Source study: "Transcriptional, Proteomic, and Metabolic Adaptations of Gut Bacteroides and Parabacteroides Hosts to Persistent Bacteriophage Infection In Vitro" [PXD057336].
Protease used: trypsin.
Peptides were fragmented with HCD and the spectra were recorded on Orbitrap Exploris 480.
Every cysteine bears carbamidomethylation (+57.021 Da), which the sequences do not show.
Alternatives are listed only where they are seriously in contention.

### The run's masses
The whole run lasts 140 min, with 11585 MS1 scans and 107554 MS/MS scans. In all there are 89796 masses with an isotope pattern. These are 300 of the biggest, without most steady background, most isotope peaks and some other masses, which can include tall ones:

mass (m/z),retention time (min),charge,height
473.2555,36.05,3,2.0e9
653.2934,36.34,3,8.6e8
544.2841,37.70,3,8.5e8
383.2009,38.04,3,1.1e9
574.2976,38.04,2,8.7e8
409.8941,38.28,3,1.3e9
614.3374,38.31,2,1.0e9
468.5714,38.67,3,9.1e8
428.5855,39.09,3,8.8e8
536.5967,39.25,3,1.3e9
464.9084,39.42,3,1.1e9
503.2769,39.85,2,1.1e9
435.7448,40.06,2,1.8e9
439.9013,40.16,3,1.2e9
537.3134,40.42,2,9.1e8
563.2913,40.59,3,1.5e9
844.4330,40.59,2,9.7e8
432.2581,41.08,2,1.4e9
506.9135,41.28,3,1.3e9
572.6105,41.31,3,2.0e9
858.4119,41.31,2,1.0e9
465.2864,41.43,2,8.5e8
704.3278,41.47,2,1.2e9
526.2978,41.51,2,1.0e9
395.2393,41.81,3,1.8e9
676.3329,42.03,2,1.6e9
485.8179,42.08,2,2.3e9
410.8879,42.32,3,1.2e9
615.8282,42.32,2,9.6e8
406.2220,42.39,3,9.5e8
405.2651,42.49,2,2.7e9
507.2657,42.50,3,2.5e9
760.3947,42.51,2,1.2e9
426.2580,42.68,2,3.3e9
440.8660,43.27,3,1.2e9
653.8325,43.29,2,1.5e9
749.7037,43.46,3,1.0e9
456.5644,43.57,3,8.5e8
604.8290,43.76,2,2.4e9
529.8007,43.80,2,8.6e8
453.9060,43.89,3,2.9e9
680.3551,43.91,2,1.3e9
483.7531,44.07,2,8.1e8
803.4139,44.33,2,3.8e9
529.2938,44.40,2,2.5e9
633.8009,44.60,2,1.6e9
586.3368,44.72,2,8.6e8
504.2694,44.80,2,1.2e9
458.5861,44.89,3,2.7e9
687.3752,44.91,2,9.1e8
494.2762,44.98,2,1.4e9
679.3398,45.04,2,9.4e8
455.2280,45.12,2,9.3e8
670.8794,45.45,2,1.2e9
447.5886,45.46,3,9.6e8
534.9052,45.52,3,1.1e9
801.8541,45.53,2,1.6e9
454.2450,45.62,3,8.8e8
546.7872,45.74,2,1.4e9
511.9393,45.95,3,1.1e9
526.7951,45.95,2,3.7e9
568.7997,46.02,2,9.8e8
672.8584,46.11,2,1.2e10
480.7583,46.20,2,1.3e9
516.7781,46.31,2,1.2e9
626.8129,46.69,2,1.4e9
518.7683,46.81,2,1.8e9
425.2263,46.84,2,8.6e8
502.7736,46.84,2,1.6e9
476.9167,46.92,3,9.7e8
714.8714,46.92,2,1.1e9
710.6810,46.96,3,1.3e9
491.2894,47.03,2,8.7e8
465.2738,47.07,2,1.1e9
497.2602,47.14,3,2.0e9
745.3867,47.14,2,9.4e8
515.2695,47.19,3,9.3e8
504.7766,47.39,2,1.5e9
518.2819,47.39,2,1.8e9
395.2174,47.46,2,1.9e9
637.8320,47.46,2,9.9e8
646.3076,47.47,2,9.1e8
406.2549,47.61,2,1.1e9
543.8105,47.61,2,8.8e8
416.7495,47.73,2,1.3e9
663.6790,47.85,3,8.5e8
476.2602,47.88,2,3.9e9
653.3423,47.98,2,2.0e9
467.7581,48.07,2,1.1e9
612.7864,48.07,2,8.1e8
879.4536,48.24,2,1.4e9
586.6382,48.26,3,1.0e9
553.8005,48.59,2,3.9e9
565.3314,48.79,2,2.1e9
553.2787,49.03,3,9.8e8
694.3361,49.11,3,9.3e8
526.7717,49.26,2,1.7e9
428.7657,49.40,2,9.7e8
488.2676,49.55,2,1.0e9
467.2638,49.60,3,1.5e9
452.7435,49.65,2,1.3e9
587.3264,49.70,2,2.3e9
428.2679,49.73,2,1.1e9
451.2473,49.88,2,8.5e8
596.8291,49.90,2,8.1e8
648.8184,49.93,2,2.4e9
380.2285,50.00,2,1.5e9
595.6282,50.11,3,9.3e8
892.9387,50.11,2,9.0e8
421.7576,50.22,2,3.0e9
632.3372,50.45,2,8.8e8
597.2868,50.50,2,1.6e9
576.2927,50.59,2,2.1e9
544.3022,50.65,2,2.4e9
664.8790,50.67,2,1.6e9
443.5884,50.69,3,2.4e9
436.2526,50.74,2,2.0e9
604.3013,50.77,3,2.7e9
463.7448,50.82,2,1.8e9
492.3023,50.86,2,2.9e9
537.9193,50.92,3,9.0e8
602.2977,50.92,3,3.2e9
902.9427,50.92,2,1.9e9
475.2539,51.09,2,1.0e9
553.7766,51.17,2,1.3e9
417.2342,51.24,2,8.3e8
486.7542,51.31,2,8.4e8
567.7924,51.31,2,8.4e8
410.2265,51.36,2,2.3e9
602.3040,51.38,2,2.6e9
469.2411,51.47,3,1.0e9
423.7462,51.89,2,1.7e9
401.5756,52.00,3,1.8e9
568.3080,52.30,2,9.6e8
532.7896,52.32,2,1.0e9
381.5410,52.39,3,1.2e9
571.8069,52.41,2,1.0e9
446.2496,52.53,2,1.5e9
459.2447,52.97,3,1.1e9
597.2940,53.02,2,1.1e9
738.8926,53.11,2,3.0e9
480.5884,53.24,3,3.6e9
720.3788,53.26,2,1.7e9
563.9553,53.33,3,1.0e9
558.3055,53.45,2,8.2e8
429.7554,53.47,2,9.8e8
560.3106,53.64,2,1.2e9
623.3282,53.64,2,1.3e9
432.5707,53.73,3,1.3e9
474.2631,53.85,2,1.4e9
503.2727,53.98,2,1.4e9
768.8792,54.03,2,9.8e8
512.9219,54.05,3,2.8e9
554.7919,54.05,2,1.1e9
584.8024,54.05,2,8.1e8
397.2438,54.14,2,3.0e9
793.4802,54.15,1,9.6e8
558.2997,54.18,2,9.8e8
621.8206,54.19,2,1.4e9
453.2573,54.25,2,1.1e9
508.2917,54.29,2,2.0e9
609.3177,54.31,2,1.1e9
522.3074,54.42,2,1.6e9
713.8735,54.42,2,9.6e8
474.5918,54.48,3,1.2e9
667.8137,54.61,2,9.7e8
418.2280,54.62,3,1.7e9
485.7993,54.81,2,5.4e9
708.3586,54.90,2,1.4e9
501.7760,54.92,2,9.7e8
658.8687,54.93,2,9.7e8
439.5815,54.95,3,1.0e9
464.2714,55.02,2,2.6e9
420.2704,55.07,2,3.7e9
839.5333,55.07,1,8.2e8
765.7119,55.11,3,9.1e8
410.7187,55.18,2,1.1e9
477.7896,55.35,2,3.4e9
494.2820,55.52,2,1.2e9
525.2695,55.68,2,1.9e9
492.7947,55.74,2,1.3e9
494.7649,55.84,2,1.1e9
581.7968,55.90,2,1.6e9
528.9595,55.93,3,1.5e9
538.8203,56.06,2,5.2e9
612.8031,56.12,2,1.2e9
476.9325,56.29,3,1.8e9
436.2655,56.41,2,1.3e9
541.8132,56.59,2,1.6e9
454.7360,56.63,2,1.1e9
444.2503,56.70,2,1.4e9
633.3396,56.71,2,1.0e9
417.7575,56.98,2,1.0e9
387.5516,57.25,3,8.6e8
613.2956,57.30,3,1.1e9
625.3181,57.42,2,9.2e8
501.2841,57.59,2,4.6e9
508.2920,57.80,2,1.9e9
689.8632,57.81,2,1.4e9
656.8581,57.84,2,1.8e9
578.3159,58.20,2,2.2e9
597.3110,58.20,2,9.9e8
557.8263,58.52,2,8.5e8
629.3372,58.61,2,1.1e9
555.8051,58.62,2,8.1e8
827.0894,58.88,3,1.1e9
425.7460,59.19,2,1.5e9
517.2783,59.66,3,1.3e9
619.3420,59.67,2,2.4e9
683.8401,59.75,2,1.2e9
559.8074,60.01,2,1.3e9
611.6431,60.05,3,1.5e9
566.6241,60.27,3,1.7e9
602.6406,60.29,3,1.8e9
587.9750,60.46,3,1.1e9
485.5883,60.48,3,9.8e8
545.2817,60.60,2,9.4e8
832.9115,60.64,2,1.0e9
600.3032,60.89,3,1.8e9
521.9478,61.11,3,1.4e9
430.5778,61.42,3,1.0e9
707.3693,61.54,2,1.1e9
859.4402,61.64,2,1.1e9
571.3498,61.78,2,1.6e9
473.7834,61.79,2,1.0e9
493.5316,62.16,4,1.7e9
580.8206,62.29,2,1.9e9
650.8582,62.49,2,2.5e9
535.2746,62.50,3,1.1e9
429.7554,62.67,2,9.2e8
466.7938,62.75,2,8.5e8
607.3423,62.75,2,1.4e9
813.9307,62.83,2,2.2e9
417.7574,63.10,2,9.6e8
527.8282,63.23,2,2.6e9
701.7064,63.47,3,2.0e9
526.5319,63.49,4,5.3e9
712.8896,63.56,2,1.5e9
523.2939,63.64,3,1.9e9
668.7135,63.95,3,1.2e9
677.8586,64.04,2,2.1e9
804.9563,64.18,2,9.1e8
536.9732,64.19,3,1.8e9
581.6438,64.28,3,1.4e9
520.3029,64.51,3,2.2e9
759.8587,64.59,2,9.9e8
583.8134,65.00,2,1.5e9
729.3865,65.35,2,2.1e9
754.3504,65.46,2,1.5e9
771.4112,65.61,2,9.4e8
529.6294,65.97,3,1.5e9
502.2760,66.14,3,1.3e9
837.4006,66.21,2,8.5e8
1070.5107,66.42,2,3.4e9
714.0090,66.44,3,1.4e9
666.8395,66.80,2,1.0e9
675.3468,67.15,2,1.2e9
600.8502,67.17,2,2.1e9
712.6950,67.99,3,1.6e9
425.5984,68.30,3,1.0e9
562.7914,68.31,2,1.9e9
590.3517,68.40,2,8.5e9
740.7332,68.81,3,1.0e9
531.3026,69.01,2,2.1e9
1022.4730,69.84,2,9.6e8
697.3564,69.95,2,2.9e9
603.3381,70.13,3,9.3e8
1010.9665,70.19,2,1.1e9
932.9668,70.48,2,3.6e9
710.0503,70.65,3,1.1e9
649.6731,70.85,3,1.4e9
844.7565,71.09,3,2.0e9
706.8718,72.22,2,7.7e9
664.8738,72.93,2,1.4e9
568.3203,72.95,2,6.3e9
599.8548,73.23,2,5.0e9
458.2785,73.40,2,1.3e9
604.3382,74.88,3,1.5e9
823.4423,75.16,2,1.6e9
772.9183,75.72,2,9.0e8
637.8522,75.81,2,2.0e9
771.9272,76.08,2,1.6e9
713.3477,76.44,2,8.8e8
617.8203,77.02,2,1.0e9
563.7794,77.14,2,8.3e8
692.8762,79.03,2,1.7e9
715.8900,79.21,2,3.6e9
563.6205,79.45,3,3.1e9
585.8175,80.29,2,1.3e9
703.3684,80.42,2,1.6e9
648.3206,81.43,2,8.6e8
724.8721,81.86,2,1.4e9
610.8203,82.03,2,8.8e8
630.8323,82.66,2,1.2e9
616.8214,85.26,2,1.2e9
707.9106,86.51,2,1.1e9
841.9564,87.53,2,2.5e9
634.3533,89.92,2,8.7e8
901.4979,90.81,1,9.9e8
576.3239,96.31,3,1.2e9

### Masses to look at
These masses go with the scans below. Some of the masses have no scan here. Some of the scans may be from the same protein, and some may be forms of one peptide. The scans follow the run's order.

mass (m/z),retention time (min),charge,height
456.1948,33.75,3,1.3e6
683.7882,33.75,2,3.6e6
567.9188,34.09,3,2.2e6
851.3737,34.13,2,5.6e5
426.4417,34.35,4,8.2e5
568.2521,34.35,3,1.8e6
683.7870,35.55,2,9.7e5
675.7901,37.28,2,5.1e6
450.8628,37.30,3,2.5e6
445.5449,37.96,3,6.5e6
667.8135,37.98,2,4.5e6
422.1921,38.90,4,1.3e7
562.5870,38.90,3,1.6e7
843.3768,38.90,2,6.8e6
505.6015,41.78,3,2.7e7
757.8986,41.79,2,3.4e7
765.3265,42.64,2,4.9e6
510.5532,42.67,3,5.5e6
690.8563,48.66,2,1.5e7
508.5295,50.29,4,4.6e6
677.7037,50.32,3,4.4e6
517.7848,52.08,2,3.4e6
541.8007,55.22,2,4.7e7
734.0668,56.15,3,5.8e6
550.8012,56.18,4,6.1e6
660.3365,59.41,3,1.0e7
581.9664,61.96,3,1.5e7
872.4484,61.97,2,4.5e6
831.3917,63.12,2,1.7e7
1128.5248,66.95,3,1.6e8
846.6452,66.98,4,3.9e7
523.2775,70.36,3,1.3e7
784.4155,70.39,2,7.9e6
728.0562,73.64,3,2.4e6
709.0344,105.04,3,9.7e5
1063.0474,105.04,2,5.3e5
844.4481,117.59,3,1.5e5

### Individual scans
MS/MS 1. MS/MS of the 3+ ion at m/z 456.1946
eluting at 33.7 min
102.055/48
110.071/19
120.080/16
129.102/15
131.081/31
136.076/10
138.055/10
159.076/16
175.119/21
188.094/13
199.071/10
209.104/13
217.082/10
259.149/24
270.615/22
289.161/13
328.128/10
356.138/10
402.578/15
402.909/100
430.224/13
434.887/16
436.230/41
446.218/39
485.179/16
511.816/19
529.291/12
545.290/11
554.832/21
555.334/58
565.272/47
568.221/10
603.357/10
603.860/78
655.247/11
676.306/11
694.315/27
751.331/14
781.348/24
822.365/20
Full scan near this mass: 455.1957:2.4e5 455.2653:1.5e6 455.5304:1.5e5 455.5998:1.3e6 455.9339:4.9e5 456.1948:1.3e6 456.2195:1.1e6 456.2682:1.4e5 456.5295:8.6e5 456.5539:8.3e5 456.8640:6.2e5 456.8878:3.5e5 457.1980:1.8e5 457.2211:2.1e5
Ion assignments: imm(E) (102.06), imm(H) (110.07), imm(F) (120.08), y1 (175.12), b2 (209.10), y2 (289.16), b6-H2O 2+ (328.13), b3 (356.14), y3 (436.23), b4 (485.18), y4 (565.27), b5-H2O (568.22), b6-H2O (655.25), y5-H2O (676.31), y5 (694.32), y6 (781.35)
Proposed peptide: HAM[+15.9949]ETSEEFNR [0.99]

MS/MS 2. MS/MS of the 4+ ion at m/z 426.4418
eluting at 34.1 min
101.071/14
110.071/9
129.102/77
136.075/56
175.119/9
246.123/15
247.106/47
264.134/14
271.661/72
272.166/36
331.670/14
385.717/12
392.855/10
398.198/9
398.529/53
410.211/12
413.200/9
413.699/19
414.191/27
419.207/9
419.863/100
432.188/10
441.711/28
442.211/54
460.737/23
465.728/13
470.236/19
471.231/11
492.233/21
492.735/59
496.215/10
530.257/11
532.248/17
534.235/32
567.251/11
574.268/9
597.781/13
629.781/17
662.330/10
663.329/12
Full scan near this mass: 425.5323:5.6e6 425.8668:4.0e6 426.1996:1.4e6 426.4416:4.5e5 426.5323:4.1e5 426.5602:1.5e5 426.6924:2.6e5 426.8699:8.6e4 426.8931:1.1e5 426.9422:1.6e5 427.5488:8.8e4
Ion assignments: imm(H) (110.07), y1 (175.12), y4 2+ (271.66), y6 2+ (385.72), y7 2+ (465.73), b5 (496.22), y8 2+ (530.26), y13 3+ (534.24)
Proposed peptide: TDHAAM[+15.9949]ECIDPNRR selected as M+1 [0.98]

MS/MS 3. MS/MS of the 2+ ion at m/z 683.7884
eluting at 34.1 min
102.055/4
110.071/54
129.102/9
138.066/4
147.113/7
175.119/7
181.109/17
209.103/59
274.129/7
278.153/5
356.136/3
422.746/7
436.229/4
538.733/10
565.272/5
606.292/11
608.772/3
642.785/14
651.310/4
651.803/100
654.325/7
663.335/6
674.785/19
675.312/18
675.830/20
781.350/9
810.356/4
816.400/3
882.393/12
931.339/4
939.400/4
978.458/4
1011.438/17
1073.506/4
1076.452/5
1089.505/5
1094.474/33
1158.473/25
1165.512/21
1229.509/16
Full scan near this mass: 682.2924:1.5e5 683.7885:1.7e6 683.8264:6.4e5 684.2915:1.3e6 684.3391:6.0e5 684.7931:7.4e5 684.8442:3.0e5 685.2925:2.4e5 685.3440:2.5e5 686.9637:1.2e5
Same neutral mass as scan 1, at another charge and at about the same time. The peaks in common include that scan's b2, b3, y1, y3, y4 and y6.
Ion assignments: imm(E) (102.06), imm(H) (110.07), y1 (175.12), a2 (181.11), b2 (209.10), b3 (356.14), y3 (436.23), y4 (565.27), precursor-H2O 2+ (674.79), y6 (781.35), y7 (882.39), b8 (931.34), y8 (1011.44), y9-CH4SO (1094.47), y9 (1158.47), y10-CH4SO (1165.51), y10 (1229.51)
Proposed peptide: HAM[+15.9949]ETSEEFNR [0.99]

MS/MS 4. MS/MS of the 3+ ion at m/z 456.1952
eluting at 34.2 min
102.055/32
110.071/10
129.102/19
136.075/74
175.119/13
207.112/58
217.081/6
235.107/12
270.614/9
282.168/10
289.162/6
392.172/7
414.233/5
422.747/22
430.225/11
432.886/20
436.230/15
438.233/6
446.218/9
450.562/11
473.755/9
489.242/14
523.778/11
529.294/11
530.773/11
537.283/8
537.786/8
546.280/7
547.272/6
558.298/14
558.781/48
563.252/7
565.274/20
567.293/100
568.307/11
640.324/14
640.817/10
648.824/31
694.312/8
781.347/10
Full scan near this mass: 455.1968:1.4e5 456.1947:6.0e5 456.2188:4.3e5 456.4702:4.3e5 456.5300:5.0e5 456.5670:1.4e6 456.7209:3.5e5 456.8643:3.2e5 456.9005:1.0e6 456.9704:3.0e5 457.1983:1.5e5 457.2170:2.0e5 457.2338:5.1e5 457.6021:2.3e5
The same neutral mass as scan 3, at another charge and at about the same time. Shared peaks include scan 3's y1, y3, y4 and y6.
Ion assignments: imm(E) (102.06), imm(H) (110.07), y1 (175.12), y2 (289.16), y3 (436.23), y4 (565.27), y5 (694.31), y6 (781.35)
Proposed peptide: HAM[+15.9949]ETSEEFNR [0.90]

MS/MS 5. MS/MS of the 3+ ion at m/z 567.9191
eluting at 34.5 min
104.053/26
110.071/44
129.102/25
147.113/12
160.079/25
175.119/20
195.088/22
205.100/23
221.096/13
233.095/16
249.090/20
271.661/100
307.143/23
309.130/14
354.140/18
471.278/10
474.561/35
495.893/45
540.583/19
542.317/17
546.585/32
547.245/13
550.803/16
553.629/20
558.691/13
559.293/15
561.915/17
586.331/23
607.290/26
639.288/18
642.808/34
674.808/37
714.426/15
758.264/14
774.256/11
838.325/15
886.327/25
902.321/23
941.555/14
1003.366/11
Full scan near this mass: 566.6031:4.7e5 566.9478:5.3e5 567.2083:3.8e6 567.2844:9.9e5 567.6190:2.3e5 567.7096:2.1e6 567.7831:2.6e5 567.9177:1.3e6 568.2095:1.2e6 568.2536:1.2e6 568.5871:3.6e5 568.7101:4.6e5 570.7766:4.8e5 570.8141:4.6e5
Ion assignments: imm(M) (104.05), imm(H) (110.07), y1 (175.12), y4 2+ (271.66), b3 (354.14), y12 3+ (495.89), y4 (542.32), precursor-CH4SO 3+ (546.59), precursor-H2O 3+ (561.92), y10-CH4SO 2+ (607.29), y10 2+ (639.29), y11-CH4SO 2+ (642.81), y11 2+ (674.81)
Proposed peptide: TDHAAM[+15.9949]ECIDPNRR [0.90]

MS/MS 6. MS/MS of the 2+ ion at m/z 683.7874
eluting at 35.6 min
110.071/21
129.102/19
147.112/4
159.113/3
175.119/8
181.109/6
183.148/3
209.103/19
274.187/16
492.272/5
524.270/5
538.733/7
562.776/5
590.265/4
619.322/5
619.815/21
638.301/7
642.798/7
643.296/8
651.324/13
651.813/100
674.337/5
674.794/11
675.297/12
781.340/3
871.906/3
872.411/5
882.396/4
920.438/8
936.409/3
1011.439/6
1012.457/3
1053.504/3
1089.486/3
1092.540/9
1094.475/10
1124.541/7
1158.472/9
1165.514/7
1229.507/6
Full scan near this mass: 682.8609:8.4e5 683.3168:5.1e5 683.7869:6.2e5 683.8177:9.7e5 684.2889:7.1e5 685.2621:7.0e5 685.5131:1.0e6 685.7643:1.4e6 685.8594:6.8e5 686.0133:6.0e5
The same neutral mass as scan 1, in a different charge state, but 2 min later. Recurring here: that scan's b2, y1 and y6.
Ion assignments: imm(H) (110.07), y1 (175.12), a2 (181.11), b2 (209.10), y6 (781.34), y7 (882.40), y8 (1011.44), y9-CH4SO (1094.48), y9 (1158.47), y10-CH4SO (1165.51), y10 (1229.51)
Proposed peptide: HAM[+15.9949]ETSEEFNR [0.99]

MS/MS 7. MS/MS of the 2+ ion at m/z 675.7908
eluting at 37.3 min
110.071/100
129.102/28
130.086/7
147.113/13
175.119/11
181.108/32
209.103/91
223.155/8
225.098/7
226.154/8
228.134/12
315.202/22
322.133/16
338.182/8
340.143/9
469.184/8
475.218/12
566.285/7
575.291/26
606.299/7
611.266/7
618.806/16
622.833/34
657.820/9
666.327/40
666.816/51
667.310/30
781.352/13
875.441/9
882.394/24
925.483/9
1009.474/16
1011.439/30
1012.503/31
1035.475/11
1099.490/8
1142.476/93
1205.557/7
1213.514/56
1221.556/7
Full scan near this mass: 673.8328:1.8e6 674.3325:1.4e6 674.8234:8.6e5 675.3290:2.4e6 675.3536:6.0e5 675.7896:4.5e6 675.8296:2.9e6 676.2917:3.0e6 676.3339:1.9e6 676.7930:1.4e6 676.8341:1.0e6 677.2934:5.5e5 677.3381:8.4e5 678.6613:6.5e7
Against scan 6, the neutral mass is about 15.99 Da lighter. Recurring here: scan 6's b2, y1, y6, y7 and y8. Shifted by that mass: that scan's y9 to 1142.48, y10 to 1213.51.
Ion assignments: imm(H) (110.07), y1 (175.12), a2 (181.11), b2 (209.10), b3-H2O (322.13), b3 (340.14), b4 (469.18), y6 (781.35), y7 (882.39), y8 (1011.44), y9 (1142.48), y10 (1213.51)
Proposed peptide: HAMETSEEFNR [0.99]

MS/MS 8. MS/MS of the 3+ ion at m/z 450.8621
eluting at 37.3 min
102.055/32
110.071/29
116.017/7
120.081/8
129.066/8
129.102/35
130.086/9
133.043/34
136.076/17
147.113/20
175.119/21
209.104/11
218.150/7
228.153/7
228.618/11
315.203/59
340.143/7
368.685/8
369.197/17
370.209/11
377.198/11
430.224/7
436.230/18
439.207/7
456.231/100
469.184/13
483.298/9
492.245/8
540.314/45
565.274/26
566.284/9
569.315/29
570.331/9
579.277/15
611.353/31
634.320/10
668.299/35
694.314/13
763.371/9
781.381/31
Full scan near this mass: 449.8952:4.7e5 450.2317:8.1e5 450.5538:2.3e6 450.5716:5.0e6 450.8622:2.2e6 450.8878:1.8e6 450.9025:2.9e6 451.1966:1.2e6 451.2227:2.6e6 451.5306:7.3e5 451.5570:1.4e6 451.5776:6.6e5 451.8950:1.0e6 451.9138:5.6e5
The same neutral mass as scan 7, in a different charge state and at about the same time. Shared peaks include that scan's b2, b3, b4 and y1.
Ion assignments: imm(E) (102.06), imm(H) (110.07), imm(F) (120.08), y1 (175.12), b2 (209.10), b3 (340.14), y3 (436.23), b4 (469.18), y4 (565.27), y5 (694.31)
Proposed peptide: HAMETSEEFNR [0.99]
Likely co-fragmented peptide: ISHSENLLSGHR [z=3] - y3 (369.20), y4 (456.23), y5 (569.32), b6 (668.30), b7 (781.38)

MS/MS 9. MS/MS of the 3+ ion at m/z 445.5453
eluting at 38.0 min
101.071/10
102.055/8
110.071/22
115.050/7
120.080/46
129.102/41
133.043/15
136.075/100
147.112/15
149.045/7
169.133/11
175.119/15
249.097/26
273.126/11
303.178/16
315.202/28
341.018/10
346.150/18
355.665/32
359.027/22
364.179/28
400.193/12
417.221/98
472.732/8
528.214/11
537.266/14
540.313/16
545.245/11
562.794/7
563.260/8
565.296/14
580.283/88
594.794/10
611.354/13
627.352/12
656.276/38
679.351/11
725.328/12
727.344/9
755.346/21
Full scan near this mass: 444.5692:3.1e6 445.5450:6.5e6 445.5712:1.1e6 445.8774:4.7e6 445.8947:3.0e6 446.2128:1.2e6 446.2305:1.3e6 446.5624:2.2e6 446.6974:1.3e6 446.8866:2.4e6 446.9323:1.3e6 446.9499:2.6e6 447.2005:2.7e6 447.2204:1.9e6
Ion assignments: imm(Q) (101.07), imm(E) (102.06), imm(H) (110.07), b2 (115.05), imm(F) (120.08), imm(Y) (136.08), y1 (175.12), y2 (303.18), y3-NH3 (400.19), y3 (417.22), b5 (528.21), y8 2+ (537.27), y4-NH3 (563.26), y4 (580.28), b6 (656.28), y5 (679.35), b7 (755.35)
Proposed peptide: GGFHEQVYNQR [0.99]
Likely co-fragmented peptide: KPGSIGACSYPAK [z=3] - y1 (147.11), y3 (315.20), b6 (540.31), y5 (565.30), b7 (611.35), y6 (725.33)

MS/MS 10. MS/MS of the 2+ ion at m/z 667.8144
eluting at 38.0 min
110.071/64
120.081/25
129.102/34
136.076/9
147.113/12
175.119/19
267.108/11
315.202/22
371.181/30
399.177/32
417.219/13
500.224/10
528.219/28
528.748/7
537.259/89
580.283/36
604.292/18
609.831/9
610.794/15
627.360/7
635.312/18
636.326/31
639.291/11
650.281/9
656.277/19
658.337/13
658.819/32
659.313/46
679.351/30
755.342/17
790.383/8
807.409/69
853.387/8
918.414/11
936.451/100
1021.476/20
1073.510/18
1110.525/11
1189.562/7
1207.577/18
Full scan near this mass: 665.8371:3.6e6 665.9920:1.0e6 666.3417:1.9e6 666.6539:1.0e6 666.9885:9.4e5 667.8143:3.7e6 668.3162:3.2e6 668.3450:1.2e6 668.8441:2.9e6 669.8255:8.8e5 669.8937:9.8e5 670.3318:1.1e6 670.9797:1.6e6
Same neutral mass as scan 9, at another charge and at about the same time. The peaks in common include that scan's b5, b6, b7, y1, y3, y4, y5 and y8 2+.
Ion assignments: imm(H) (110.07), imm(F) (120.08), imm(Y) (136.08), y1 (175.12), int HE (267.11), a4 (371.18), b4 (399.18), y3 (417.22), a5 (500.22), b5 (528.22), y8-NH3 2+ (528.75), y8 2+ (537.26), y4 (580.28), y9 2+ (610.79), b6 (656.28), y5 (679.35), b7 (755.34), y6-NH3 (790.38), y6 (807.41), b8 (918.41), y7 (936.45), y8 (1073.51)
Proposed peptide: GGFHEQVYNQR [0.99]
Likely co-fragmented peptide: KPGSIGACSYPAK [z=2] - y1 (147.11), y3 (315.20), y8 (853.39), b10 (1021.48), y11 (1110.53), b12 (1189.56), y12 (1207.58)

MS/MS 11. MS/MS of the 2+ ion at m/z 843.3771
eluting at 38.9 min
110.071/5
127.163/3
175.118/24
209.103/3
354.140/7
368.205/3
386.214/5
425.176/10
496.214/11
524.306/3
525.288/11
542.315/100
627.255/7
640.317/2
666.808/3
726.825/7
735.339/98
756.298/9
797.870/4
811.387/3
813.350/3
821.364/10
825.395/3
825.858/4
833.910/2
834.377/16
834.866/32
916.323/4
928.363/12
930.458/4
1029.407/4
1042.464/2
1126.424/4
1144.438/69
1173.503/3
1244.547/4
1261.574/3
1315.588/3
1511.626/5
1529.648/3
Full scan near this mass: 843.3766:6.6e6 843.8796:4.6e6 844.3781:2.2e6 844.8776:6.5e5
Compared with scan 5, the neutral mass is about 16.00 Da lighter. Shared peaks include scan 5's b3, y1 and y4. Shifted by that mass, divided by the ion's charge: that scan's y11 2+ to 666.81.
Ion assignments: imm(H) (110.07), y1 (175.12), int HA (209.10), b3 (354.14), int PNR (368.21), b4 (425.18), b5 (496.21), y4-H2O (524.31), y4-NH3 (525.29), y4 (542.32), b6 (627.26), y5-NH3 (640.32), y11 2+ (666.81), y12-NH3 2+ (726.83), y12 2+ (735.34), b7 (756.30), precursor-H2O 2+ (834.38), precursor-NH3 2+ (834.87), b8 (916.32), y7 (930.46), b9 (1029.41), y8-NH3 (1042.46), b10-H2O (1126.42), b10 (1144.44), y9-NH3 (1173.50), y10-NH3 (1244.55), y10 (1261.57), y11-NH3 (1315.59), b13 (1511.63)
Proposed peptide: TDHAAMECIDPNRR [0.99]

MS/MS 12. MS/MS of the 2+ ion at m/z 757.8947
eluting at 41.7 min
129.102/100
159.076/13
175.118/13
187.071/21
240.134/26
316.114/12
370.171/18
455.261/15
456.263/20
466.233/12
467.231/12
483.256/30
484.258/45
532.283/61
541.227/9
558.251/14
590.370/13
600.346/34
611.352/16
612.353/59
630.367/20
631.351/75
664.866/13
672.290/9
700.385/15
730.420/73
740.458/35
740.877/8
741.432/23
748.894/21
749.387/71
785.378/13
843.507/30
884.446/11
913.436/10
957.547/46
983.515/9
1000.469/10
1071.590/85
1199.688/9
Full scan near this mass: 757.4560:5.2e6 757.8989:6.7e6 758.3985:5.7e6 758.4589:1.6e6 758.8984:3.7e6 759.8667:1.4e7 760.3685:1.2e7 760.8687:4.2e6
Ion assignments: a2 (159.08), y1 (175.12), b2 (187.07), b3 (316.11), b9-H2O 2+ (483.26), y5 (532.28), b5-NH3 (541.23), b5 (558.25), y11 2+ (600.35), y6 (631.35), y12 2+ (664.87), b6 (672.29), y13 2+ (700.39), y7 (730.42), precursor-H2O 2+ (748.89), precursor-NH3 2+ (749.39), b7 (785.38), y8 (843.51), b8 (884.45), y9 (957.55), b9 (983.52), y10 (1071.59), y11 (1199.69)
Proposed peptide: DAEKNNLVVGTQAR [0.90]

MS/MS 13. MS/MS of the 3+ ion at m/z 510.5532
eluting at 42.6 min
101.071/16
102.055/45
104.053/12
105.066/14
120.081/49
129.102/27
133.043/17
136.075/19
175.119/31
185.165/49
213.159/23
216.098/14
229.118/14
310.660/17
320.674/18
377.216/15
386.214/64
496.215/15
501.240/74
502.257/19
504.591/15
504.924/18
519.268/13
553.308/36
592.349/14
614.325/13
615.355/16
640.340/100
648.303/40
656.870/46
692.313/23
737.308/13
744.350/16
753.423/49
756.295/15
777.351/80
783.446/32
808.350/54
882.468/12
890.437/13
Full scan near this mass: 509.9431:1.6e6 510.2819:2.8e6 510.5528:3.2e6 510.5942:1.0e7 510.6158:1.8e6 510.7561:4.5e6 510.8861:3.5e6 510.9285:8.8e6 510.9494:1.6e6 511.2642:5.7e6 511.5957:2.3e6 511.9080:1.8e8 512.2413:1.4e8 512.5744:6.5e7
Against scan 11, this peptide measures about 156.10 Da lighter. Recurring here: that scan's b5, b7 and y1. Moved by the same mass: that scan's y4 to 386.21 (y3 here).
Ion assignments: imm(E) (102.06), imm(M) (104.05), imm(C(cam)) (133.04), y1 (175.12), y3 (386.21), b5 (496.22), y4 (501.24), y5 (614.33), b7 (756.30)
Proposed peptide: TDHAAMECIDPNR [0.99]
Likely co-fragmented peptide: SREQFELSSYKR [z=3] - y4 (553.31), y5 (640.34), y6 (753.42), b6 (777.35), y7 (882.47), b7 (890.44)

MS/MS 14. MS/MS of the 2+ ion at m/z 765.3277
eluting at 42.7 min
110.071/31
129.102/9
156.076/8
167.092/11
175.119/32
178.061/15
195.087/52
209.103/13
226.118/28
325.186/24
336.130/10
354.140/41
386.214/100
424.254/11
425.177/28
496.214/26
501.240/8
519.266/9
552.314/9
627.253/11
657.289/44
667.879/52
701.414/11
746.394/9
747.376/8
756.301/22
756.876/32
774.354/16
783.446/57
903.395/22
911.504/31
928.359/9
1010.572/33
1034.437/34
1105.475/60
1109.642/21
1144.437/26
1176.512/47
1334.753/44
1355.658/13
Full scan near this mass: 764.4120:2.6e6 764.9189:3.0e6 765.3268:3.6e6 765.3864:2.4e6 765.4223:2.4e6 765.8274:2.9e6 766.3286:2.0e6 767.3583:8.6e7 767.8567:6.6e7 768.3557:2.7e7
The same neutral mass as scan 13, in a different charge state and at about the same time. Recurring here: scan 13's b5, b7, y1, y3 and y4.
Ion assignments: imm(H) (110.07), y1 (175.12), int HA (209.10), b3-H2O (336.13), b3 (354.14), y3 (386.21), b4 (425.18), b5 (496.21), y4 (501.24), b6 (627.25), y11 2+ (657.29), b7 (756.30), y6 (774.35), y7 (903.40), y8 (1034.44), y9 (1105.48), b10 (1144.44), y10 (1176.51)
Proposed peptide: TDHAAMECIDPNR [0.99]
Likely co-fragmented peptide: GHPQVVQPAIQQAR [z=2] - b2 (195.09), b5 (519.27), b7 (746.39), y7 (783.45), y8 (911.50), y9 (1010.57), y10 (1109.64), y12 (1334.75)

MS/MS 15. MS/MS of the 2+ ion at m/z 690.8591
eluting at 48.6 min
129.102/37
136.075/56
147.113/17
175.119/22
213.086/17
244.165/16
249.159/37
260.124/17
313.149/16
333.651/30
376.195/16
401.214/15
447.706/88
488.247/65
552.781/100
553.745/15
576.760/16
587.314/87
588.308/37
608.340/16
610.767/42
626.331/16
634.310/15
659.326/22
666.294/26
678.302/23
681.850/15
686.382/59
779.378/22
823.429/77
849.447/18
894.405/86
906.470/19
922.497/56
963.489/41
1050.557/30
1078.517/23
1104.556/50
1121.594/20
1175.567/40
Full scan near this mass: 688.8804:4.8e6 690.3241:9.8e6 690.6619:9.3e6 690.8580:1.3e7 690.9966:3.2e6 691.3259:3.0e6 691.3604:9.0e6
Ion assignments: y1-H2O (129.10), imm(Y) (136.08), y1 (147.11), b3 (260.12), b4-H2O (313.15), y6 (608.34), precursor-H2O 2+ (681.85), y8 (823.43), y9 (922.50), y10 (1050.56), y11 (1121.59)
Proposed peptide: TGTAQVSQGLAGYK [0.90]
Likely co-fragmented peptide: GADRHEIDPDGGYVVSPER [z=3] - y1 (175.12), y3 (401.21), y4 (488.25), y5 (587.31), b6 (666.29), y6 (686.38), b7 (779.38), y7 (849.45), b8 (894.41), y8 (906.47), y9 (963.49), y10 (1078.52), y11 (1175.57)

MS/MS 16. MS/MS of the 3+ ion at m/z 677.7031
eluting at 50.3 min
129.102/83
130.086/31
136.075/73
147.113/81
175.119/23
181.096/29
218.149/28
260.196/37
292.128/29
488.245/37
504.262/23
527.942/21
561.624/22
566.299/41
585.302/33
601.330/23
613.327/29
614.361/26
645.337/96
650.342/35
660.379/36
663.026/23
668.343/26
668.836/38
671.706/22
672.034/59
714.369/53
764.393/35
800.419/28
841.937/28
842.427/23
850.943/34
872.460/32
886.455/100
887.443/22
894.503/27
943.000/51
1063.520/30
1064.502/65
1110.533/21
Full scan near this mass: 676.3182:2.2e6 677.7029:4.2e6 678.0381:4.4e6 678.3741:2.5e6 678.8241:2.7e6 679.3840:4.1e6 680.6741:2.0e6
Ion assignments: y1-H2O (129.10), y1-NH3 (130.09), imm(Y) (136.08), y1 (147.11), y2 (260.20), b10 2+ (566.30), b12 2+ (650.34), precursor-H2O 3+ (671.71), precursor-NH3 3+ (672.03), b13 2+ (714.37), b15 2+ (800.42), b16-H2O 2+ (841.94), b16-NH3 2+ (842.43), b16 2+ (850.94), b17 2+ (886.46), b18 2+ (943.00)
Proposed peptide: RAPDRGYTLTPAQTATALK [0.90]

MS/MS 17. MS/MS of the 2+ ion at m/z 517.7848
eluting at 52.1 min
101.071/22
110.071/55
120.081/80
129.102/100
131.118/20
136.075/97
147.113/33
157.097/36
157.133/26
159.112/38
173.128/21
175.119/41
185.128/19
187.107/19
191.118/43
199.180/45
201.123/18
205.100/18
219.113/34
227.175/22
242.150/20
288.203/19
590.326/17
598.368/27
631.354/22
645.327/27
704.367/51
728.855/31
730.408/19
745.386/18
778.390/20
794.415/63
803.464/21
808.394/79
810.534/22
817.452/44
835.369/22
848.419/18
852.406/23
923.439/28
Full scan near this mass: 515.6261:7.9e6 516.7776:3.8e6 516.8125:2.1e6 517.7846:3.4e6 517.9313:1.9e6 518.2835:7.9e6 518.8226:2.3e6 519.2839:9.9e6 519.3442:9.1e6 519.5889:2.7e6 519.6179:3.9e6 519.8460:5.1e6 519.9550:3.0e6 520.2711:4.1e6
Ion assignments: imm(Q) (101.07), imm(Y) (136.08), y1 (175.12), a2 (199.18), b2 (227.18), y6 (645.33), b6 (704.37), y7 (808.39)
Proposed peptide: ILYQDAVGR [0.95]

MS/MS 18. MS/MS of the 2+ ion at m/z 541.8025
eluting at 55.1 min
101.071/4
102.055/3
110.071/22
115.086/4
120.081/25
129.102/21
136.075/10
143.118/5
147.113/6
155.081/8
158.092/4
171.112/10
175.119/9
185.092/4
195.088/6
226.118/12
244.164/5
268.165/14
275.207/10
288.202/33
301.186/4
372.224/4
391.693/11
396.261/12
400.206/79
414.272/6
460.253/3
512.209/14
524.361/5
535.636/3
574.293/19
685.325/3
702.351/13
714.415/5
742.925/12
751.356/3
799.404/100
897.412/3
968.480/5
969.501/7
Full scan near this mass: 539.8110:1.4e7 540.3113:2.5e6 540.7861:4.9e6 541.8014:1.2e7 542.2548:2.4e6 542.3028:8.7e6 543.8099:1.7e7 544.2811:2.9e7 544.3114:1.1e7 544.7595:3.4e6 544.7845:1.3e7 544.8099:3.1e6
Ion assignments: imm(Q) (101.07), a2 (143.12), y1-NH3 (158.09), b2 (171.11), y1 (175.12), int PQ (226.12), int GIP (268.17), y2 (288.20), y7-NH3 2+ (391.69), y7 2+ (400.21), y4 (460.25), int PQNGD (512.21), y5 (574.29), y6-NH3 (685.33), y6 (702.35), y7 (799.40), y9 (969.50)
Proposed peptide: LGIPQNGDLR [0.99]

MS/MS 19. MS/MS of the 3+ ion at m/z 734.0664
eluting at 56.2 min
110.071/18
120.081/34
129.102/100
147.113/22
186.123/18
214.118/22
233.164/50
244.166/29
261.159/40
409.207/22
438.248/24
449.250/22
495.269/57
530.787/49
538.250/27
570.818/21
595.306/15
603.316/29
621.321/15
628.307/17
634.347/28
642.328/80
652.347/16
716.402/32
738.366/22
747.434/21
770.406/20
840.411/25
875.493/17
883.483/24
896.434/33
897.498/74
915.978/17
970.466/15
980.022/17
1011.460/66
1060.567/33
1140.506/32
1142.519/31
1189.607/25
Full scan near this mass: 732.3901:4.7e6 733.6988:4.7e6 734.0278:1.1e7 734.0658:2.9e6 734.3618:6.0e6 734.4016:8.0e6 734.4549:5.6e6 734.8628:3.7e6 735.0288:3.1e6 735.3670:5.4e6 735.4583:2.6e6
Ion assignments: y1-H2O (129.10), y1 (147.11), y2 (244.17), y8 2+ (449.25), y9 2+ (530.79), b11 2+ (570.82), y10 2+ (595.31), b12 2+ (652.35), b8 (770.41), b9 (883.48), y8 (897.50), y16 2+ (915.98), y17 2+ (980.02), y9 (1060.57), y10 (1189.61)
Proposed peptide: AAVKDGEVIKEYPTEVINPK [0.90]
Likely co-fragmented peptide: LFVHHIQNAENGTTVEFDK [z=3] - b2 (261.16), y3 (409.21), y4 (538.25), b5 (634.35), y6 (738.37), b7 (875.49), y8 (896.43)

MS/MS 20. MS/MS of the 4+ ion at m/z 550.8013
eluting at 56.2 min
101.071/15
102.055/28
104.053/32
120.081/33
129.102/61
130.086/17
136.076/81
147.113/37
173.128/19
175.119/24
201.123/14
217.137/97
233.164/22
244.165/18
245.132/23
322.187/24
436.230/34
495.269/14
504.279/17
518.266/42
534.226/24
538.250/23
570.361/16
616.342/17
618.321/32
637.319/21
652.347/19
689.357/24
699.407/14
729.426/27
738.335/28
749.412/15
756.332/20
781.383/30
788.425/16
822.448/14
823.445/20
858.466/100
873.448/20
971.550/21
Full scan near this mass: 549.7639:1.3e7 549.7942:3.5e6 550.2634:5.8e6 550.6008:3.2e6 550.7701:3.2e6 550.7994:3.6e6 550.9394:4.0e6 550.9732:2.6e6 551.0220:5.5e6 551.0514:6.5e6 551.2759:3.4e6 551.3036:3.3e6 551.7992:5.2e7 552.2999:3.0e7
Same neutral mass as scan 19, at another charge and at about the same time. The peaks in common include that scan's b12 2+, y1 and y2.
Ion assignments: imm(E) (102.06), y1-H2O (129.10), y1-NH3 (130.09), imm(Y) (136.08), y1 (147.11), y2 (244.17), y5 (570.36), b12 2+ (652.35), y6 (699.41), y15 2+ (858.47)
Proposed peptide: AAVKDGEVIKEYPTEVINPK [0.90]

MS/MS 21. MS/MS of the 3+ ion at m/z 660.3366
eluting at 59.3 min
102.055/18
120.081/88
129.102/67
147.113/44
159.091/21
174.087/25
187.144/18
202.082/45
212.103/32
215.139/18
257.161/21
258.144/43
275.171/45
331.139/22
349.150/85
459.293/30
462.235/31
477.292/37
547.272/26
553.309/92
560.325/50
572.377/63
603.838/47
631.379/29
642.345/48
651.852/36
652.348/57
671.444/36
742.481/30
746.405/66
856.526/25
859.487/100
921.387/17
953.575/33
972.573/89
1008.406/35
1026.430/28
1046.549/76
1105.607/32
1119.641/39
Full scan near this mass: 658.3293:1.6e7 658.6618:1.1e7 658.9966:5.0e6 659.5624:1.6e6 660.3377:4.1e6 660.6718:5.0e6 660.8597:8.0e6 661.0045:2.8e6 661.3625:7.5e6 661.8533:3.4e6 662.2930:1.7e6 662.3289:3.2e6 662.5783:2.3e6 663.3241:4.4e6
Ion assignments: a1 (102.06), y1-H2O (129.10), y1 (147.11), imm(W) (159.09), y4 (459.29), y9 2+ (477.29), y5 (572.38), y6 (671.44), y7 (742.48), y8 (856.53), b8-H2O (921.39), y9 (953.58), b9-H2O (1008.41), b9 (1026.43)
Proposed peptide: EAWGHTQESPNAVILQAK [0.60] / EAWGHTQESPNAVILAQK [0.30]
Two adjacent residues could be the other way round.
Likely co-fragmented peptide: NSFLLDKIDQK [z=2] - b2 (202.08), y2 (275.17), b3 (349.15), b4 (462.24), y5 (631.38), y6 (746.41), y7 (859.49), y8 (972.57), b9 (1046.55), y9 (1119.64)

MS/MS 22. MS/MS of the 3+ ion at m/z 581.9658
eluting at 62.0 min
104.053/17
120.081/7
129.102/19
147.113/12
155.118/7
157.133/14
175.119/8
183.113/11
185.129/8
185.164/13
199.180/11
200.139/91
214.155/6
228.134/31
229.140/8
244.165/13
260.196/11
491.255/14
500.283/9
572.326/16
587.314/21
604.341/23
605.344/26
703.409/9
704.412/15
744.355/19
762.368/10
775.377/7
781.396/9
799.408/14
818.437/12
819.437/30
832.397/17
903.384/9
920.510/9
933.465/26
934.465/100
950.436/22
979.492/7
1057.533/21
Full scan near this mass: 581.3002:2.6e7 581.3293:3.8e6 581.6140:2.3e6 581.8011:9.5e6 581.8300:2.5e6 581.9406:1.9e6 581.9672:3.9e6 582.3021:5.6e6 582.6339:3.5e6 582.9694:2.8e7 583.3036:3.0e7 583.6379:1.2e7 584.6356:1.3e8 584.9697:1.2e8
Ion assignments: imm(M) (104.05), imm(F) (120.08), y1-H2O (129.10), y1 (147.11), y2 (244.17), y5 (500.28), y6 (587.31), y8 (775.38), b8-H2O (781.40), b8 (799.41), y9 (832.40)
Proposed peptide: GHLFISSGLGGMSGAQPK [0.90]

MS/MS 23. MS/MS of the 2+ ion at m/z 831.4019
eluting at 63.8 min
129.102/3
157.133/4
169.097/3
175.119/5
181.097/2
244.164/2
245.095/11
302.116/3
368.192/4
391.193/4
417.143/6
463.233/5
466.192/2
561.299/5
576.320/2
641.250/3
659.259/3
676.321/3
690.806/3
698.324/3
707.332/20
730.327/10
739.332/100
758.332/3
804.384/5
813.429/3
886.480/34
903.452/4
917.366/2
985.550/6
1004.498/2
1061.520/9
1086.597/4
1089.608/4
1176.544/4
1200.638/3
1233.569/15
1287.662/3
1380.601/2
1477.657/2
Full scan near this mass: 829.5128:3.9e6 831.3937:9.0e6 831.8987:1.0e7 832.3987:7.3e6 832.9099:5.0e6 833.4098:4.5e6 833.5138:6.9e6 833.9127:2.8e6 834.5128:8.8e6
Ion assignments: y1-H2O (129.10), y5 (463.23), y6 (576.32), b7-H2O (659.26), b8-H2O (758.33), y9 (886.48), y10 (985.55), y11 (1086.60), y12 (1200.64), y13 (1287.66)
Proposed peptide: EGTSSNTVPNVIGMGAK [0.90]

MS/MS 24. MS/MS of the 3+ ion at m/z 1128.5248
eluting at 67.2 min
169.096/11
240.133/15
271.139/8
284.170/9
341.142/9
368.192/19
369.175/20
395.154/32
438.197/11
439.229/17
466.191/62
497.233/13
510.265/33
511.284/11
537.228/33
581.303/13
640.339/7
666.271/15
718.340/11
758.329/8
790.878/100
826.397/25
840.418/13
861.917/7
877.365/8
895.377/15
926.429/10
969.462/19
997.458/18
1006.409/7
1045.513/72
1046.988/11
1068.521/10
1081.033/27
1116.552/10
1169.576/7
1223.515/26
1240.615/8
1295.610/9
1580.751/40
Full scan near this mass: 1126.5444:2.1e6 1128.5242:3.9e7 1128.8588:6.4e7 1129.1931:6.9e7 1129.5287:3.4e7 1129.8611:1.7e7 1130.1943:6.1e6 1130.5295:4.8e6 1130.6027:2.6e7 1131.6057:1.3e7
Ion assignments: y2 (284.17), y13 2+ (790.88), b8 (926.43), y13 (1580.75)
Proposed peptide: IYMDFKAGGETKDTMLVNHMNEICEGLHK selected as M+2 [0.10] / IYMDFKAGGETKDTMLVN[+0.9840]HMNEICEGLHK selected as M+1 [0.10] / IYMDFKAGGETKDTMLVNHMN[+0.9840]EICEGLHK selected as M+1 [0.05]
A deamidated peptide is hard to tell from a heavier isotope of the unmodified one.

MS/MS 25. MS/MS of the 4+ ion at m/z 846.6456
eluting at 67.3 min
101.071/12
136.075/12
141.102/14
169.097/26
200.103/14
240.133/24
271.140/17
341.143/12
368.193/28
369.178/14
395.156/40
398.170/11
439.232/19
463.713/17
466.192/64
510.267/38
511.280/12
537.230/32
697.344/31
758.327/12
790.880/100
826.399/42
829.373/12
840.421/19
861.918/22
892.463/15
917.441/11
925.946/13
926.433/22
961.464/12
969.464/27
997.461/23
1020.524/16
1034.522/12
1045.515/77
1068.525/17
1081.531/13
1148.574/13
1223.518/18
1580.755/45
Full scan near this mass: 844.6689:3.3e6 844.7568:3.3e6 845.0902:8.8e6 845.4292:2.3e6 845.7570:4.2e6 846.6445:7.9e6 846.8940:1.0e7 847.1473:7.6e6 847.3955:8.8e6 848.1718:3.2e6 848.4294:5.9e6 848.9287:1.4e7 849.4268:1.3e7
Ion assignments: -
Proposed peptide: unknown

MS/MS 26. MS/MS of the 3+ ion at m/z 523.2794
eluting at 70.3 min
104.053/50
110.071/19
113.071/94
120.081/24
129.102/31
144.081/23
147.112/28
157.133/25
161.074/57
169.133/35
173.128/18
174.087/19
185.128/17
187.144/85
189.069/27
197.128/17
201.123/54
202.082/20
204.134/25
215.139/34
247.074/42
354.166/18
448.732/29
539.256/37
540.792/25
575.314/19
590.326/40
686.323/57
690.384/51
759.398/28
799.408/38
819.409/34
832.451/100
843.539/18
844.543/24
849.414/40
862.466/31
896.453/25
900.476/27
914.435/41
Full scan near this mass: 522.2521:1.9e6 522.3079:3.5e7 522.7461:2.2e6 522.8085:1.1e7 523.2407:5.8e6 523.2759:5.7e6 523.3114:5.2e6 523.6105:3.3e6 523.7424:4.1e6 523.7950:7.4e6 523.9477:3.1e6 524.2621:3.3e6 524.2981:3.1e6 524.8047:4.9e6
Ion assignments: imm(M) (104.05), imm(H) (110.07), y1-H2O (129.10), y1 (147.11), a2 (161.07), b2 (189.07), y2 (204.13), y10 2+ (448.73), b12-H2O 2+ (539.26), y12 2+ (540.79), y13 2+ (590.33), y15 2+ (690.38), y9 (759.40), y10 (896.45)
Proposed peptide: GMSLVALHN[+0.9840]GGGVGIGK [0.80]

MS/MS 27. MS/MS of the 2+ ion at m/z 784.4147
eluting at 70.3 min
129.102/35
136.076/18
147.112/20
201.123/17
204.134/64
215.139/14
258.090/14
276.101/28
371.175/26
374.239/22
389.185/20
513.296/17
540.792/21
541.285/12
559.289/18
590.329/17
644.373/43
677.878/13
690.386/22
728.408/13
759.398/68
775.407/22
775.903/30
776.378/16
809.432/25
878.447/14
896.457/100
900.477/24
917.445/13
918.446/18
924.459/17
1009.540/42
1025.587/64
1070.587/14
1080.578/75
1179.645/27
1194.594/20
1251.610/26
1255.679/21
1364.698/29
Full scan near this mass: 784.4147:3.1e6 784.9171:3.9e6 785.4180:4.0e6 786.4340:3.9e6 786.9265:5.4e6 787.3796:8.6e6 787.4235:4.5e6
Ion assignments: y1-H2O (129.10), y1 (147.11), int SL (201.12), y2 (204.13), b3-H2O (258.09), b3 (276.10), b4-H2O (371.18), y4 (374.24), b4 (389.19), y12 2+ (540.79), b6-H2O (541.29), b6 (559.29), y13 2+ (590.33), y8 (644.37), y15 2+ (690.39), y9 (759.40), precursor-H2O 2+ (775.41), precursor-NH3 2+ (775.90), b8 (809.43), y10 (896.46), b9 (924.46), y11 (1009.54), y12 (1080.58), y13 (1179.65), b13 (1194.59), b14 (1251.61), b15 (1364.70)
Proposed peptide: GMSLVALHN[+0.9840]GGGVGIGK [0.95]

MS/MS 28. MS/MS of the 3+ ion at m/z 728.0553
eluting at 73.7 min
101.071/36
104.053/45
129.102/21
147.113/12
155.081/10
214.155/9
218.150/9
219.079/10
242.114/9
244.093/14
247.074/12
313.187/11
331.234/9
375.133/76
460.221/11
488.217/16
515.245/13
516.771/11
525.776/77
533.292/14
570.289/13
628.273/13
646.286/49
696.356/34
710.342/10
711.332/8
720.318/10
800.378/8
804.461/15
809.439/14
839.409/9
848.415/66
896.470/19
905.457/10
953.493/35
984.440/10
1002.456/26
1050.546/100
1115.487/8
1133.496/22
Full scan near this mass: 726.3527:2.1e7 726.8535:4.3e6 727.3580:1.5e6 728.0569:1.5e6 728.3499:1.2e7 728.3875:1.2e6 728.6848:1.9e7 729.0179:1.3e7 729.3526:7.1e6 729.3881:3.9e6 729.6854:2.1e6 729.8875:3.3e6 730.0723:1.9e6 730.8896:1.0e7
Ion assignments: imm(Q) (101.07), imm(M) (104.05), y1-H2O (129.10), y1 (147.11), b2 (219.08), y15 2+ (804.46)
Proposed peptide: MSIDQPLNLQISGEGKPNIK [0.60]
Likely co-fragmented peptide: MDQIPSKDSMPGSLYSDLAK [z=3] - y2 (218.15), b2 (247.07), y3 (331.23), b3 (375.13), b4 (488.22), y5 (533.29), y6 (696.36), y7 (809.44), y8 (896.47), y9 (953.49), b9 (1002.46), y10 (1050.55), b10 (1133.50)

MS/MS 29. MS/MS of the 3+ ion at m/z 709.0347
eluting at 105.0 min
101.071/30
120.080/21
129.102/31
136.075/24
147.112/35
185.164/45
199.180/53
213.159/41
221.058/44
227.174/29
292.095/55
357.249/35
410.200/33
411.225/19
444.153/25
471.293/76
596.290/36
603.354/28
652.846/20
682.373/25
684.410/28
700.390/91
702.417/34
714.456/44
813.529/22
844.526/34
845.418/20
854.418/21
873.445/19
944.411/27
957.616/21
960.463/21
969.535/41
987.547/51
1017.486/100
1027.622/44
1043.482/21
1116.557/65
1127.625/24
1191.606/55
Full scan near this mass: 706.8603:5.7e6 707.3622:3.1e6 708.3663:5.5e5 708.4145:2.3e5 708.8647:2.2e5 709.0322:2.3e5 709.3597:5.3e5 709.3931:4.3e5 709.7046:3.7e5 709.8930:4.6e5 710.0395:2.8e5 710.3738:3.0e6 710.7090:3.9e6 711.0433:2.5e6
Ion assignments: a2 (101.07), y1-H2O (129.10), y1 (147.11), y4 (471.29), y6 (684.41), b9 (944.41), y9 (969.54), b10 (1043.48)
Proposed peptide: AGEMNEALQVLDGLNVPVQK [0.85] / AGEMNEALQVLN[+0.9840]GLNVPVQK [0.05]

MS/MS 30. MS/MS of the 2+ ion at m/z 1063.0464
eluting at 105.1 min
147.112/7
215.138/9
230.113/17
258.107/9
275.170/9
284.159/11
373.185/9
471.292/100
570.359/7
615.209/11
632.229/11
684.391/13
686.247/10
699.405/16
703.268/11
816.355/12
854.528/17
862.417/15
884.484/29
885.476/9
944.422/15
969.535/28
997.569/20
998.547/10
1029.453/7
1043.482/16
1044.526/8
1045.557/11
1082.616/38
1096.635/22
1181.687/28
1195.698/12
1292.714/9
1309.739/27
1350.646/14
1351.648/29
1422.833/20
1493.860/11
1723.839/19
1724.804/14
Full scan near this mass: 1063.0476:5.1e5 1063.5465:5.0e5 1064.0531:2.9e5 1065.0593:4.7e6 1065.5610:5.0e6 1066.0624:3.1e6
Same neutral mass as scan 29, in a different charge state and at about the same time. Recurring here: that scan's b9, b10, y1, y4 and y9.
Ion assignments: y1 (147.11), a3 (230.11), b3 (258.11), y2 (275.17), y4 (471.29), y5 (570.36), b6-NH3 (615.21), b6 (632.23), b7-NH3 (686.25), b7 (703.27), b8 (816.36), b9 (944.42), y9 (969.54), b10 (1043.48), y10 (1082.62), y11 (1181.69), y12-NH3 (1292.71), y12 (1309.74), y13 (1422.83), y14 (1493.86)
Proposed peptide: AGEMNEALQVLDGLNVPVQK [0.99]

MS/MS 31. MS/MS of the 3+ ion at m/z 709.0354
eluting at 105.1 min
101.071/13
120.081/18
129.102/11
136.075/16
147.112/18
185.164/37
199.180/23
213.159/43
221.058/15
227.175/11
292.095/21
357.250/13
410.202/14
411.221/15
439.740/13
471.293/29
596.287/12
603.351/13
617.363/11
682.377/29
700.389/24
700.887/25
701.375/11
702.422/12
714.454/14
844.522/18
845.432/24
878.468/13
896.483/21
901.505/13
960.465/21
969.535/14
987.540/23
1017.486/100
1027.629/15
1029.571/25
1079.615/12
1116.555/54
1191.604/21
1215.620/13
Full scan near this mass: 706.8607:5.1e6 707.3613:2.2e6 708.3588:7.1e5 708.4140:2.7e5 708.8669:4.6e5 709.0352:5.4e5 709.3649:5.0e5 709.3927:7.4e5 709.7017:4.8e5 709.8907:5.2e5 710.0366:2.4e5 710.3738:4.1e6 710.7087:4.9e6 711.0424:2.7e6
Same precursor as scan 29 and at about the same time. Recurring here: that scan's y1, y4 and y9.
Ion assignments: a2 (101.07), y1-H2O (129.10), y1 (147.11), y4 (471.29), y9 (969.54)
Proposed peptide: AGEMNEALQVLDGLNVPVQK [0.60]

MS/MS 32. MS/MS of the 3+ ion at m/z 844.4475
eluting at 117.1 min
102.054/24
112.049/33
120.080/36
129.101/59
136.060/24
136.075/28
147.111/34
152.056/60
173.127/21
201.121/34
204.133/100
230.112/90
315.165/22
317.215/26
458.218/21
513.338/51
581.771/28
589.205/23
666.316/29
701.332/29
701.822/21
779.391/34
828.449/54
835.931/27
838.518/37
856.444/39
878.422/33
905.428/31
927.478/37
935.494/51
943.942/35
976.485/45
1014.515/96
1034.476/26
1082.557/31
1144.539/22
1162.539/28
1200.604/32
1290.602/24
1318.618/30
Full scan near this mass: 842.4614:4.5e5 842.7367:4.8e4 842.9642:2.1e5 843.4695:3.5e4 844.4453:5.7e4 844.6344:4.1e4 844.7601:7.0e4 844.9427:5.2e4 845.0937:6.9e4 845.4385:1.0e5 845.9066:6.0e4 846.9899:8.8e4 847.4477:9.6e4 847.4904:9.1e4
Ion assignments: -
Proposed peptide: no reliable match

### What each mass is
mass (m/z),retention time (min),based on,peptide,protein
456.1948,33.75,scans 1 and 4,HAM[+15.9949]ETSEEFNR,hutU
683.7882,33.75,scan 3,HAM[+15.9949]ETSEEFNR,hutU
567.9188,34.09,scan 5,TDHAAM[+15.9949]ECIDPNRR,hutU
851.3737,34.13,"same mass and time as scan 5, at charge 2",TDHAAM[+15.9949]ECIDPNRR,hutU
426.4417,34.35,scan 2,TDHAAM[+15.9949]ECIDPNRR selected as M+1,hutU
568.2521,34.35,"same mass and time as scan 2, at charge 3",TDHAAM[+15.9949]ECIDPNRR selected as M+1,hutU
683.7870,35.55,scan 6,HAM[+15.9949]ETSEEFNR,hutU
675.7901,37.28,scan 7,HAMETSEEFNR,hutU
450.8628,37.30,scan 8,HAMETSEEFNR,hutU
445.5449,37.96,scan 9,GGFHEQVYNQR,PASTA domain-containing protein (A0A415MY39)
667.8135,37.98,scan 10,GGFHEQVYNQR,PASTA domain-containing protein (A0A415MY39)
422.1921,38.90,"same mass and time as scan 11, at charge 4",TDHAAMECIDPNRR,hutU
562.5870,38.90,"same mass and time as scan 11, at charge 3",TDHAAMECIDPNRR,hutU
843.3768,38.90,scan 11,TDHAAMECIDPNRR,hutU
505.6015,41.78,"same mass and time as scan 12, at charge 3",DAEKNNLVVGTQAR,hutU
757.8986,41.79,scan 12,DAEKNNLVVGTQAR,hutU
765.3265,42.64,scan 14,TDHAAMECIDPNR,hutU
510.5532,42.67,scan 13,TDHAAMECIDPNR,hutU
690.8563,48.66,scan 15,TGTAQVSQGLAGYK,PASTA domain-containing protein (A0A415MY39)
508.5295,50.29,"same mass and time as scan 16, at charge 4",RAPDRGYTLTPAQTATALK,hutU
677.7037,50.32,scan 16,RAPDRGYTLTPAQTATALK,hutU
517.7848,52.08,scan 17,ILYQDAVGR,hutU
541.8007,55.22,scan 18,LGIPQNGDLR,hutU
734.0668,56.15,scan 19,AAVKDGEVIKEYPTEVINPK,PASTA domain-containing protein (A0A415MY39)
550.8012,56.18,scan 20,AAVKDGEVIKEYPTEVINPK,PASTA domain-containing protein (A0A415MY39)
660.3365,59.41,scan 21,EAWGHTQESPNAVILQAK (uncertain),"PASTA domain-containing protein (A0A415MY39), if the peptide is right"
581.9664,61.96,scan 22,GHLFISSGLGGMSGAQPK,hutU
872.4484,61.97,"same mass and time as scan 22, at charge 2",GHLFISSGLGGMSGAQPK,hutU
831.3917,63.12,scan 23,EGTSSNTVPNVIGMGAK,PASTA domain-containing protein (A0A415MY39)
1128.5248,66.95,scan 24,IYMDFKAGGETKDTMLVNHMNEICEGLHK selected as M+2 (only a guess),"PASTA domain-containing protein (A0A415MY39), if the peptide is right"
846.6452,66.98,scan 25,unknown,-
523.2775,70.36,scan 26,GMSLVALHN[+0.9840]GGGVGIGK (uncertain),"hutU, if the peptide is right"
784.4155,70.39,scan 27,GMSLVALHN[+0.9840]GGGVGIGK,hutU
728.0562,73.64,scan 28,MSIDQPLNLQISGEGKPNIK (uncertain),"PASTA domain-containing protein (A0A415MY39), if the peptide is right"
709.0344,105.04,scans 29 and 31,AGEMNEALQVLDGLNVPVQK,PASTA domain-containing protein (A0A415MY39)
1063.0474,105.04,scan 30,AGEMNEALQVLDGLNVPVQK,PASTA domain-containing protein (A0A415MY39)
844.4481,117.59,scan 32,unknown,-

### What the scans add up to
- Scans 1, 2, 3, 4, 5, 6, 7, 8, 11, 12, 13, 14, 16, 17, 18, 22 and 27: 9 peptides of Urocanate hydratase (hutU, A0A412NVN5, Bacteroides intestinalis). These scans cover residues 21-39, 227-254, 457-470, 482-504, 567-583 and 625-635 of its 658 residues. Scan 26 may belong here too.
- Scans 9, 10, 15, 19, 20, 23, 29 and 30: 5 peptides of PASTA domain-containing protein (DWX27_02300, A0A415MY39, Bacteroides intestinalis). These scans cover residues 152-162, 450-469, 506-519, 595-614 and 641-657 of its 700 residues. Scans 21, 24, 28 and 31 may belong here too.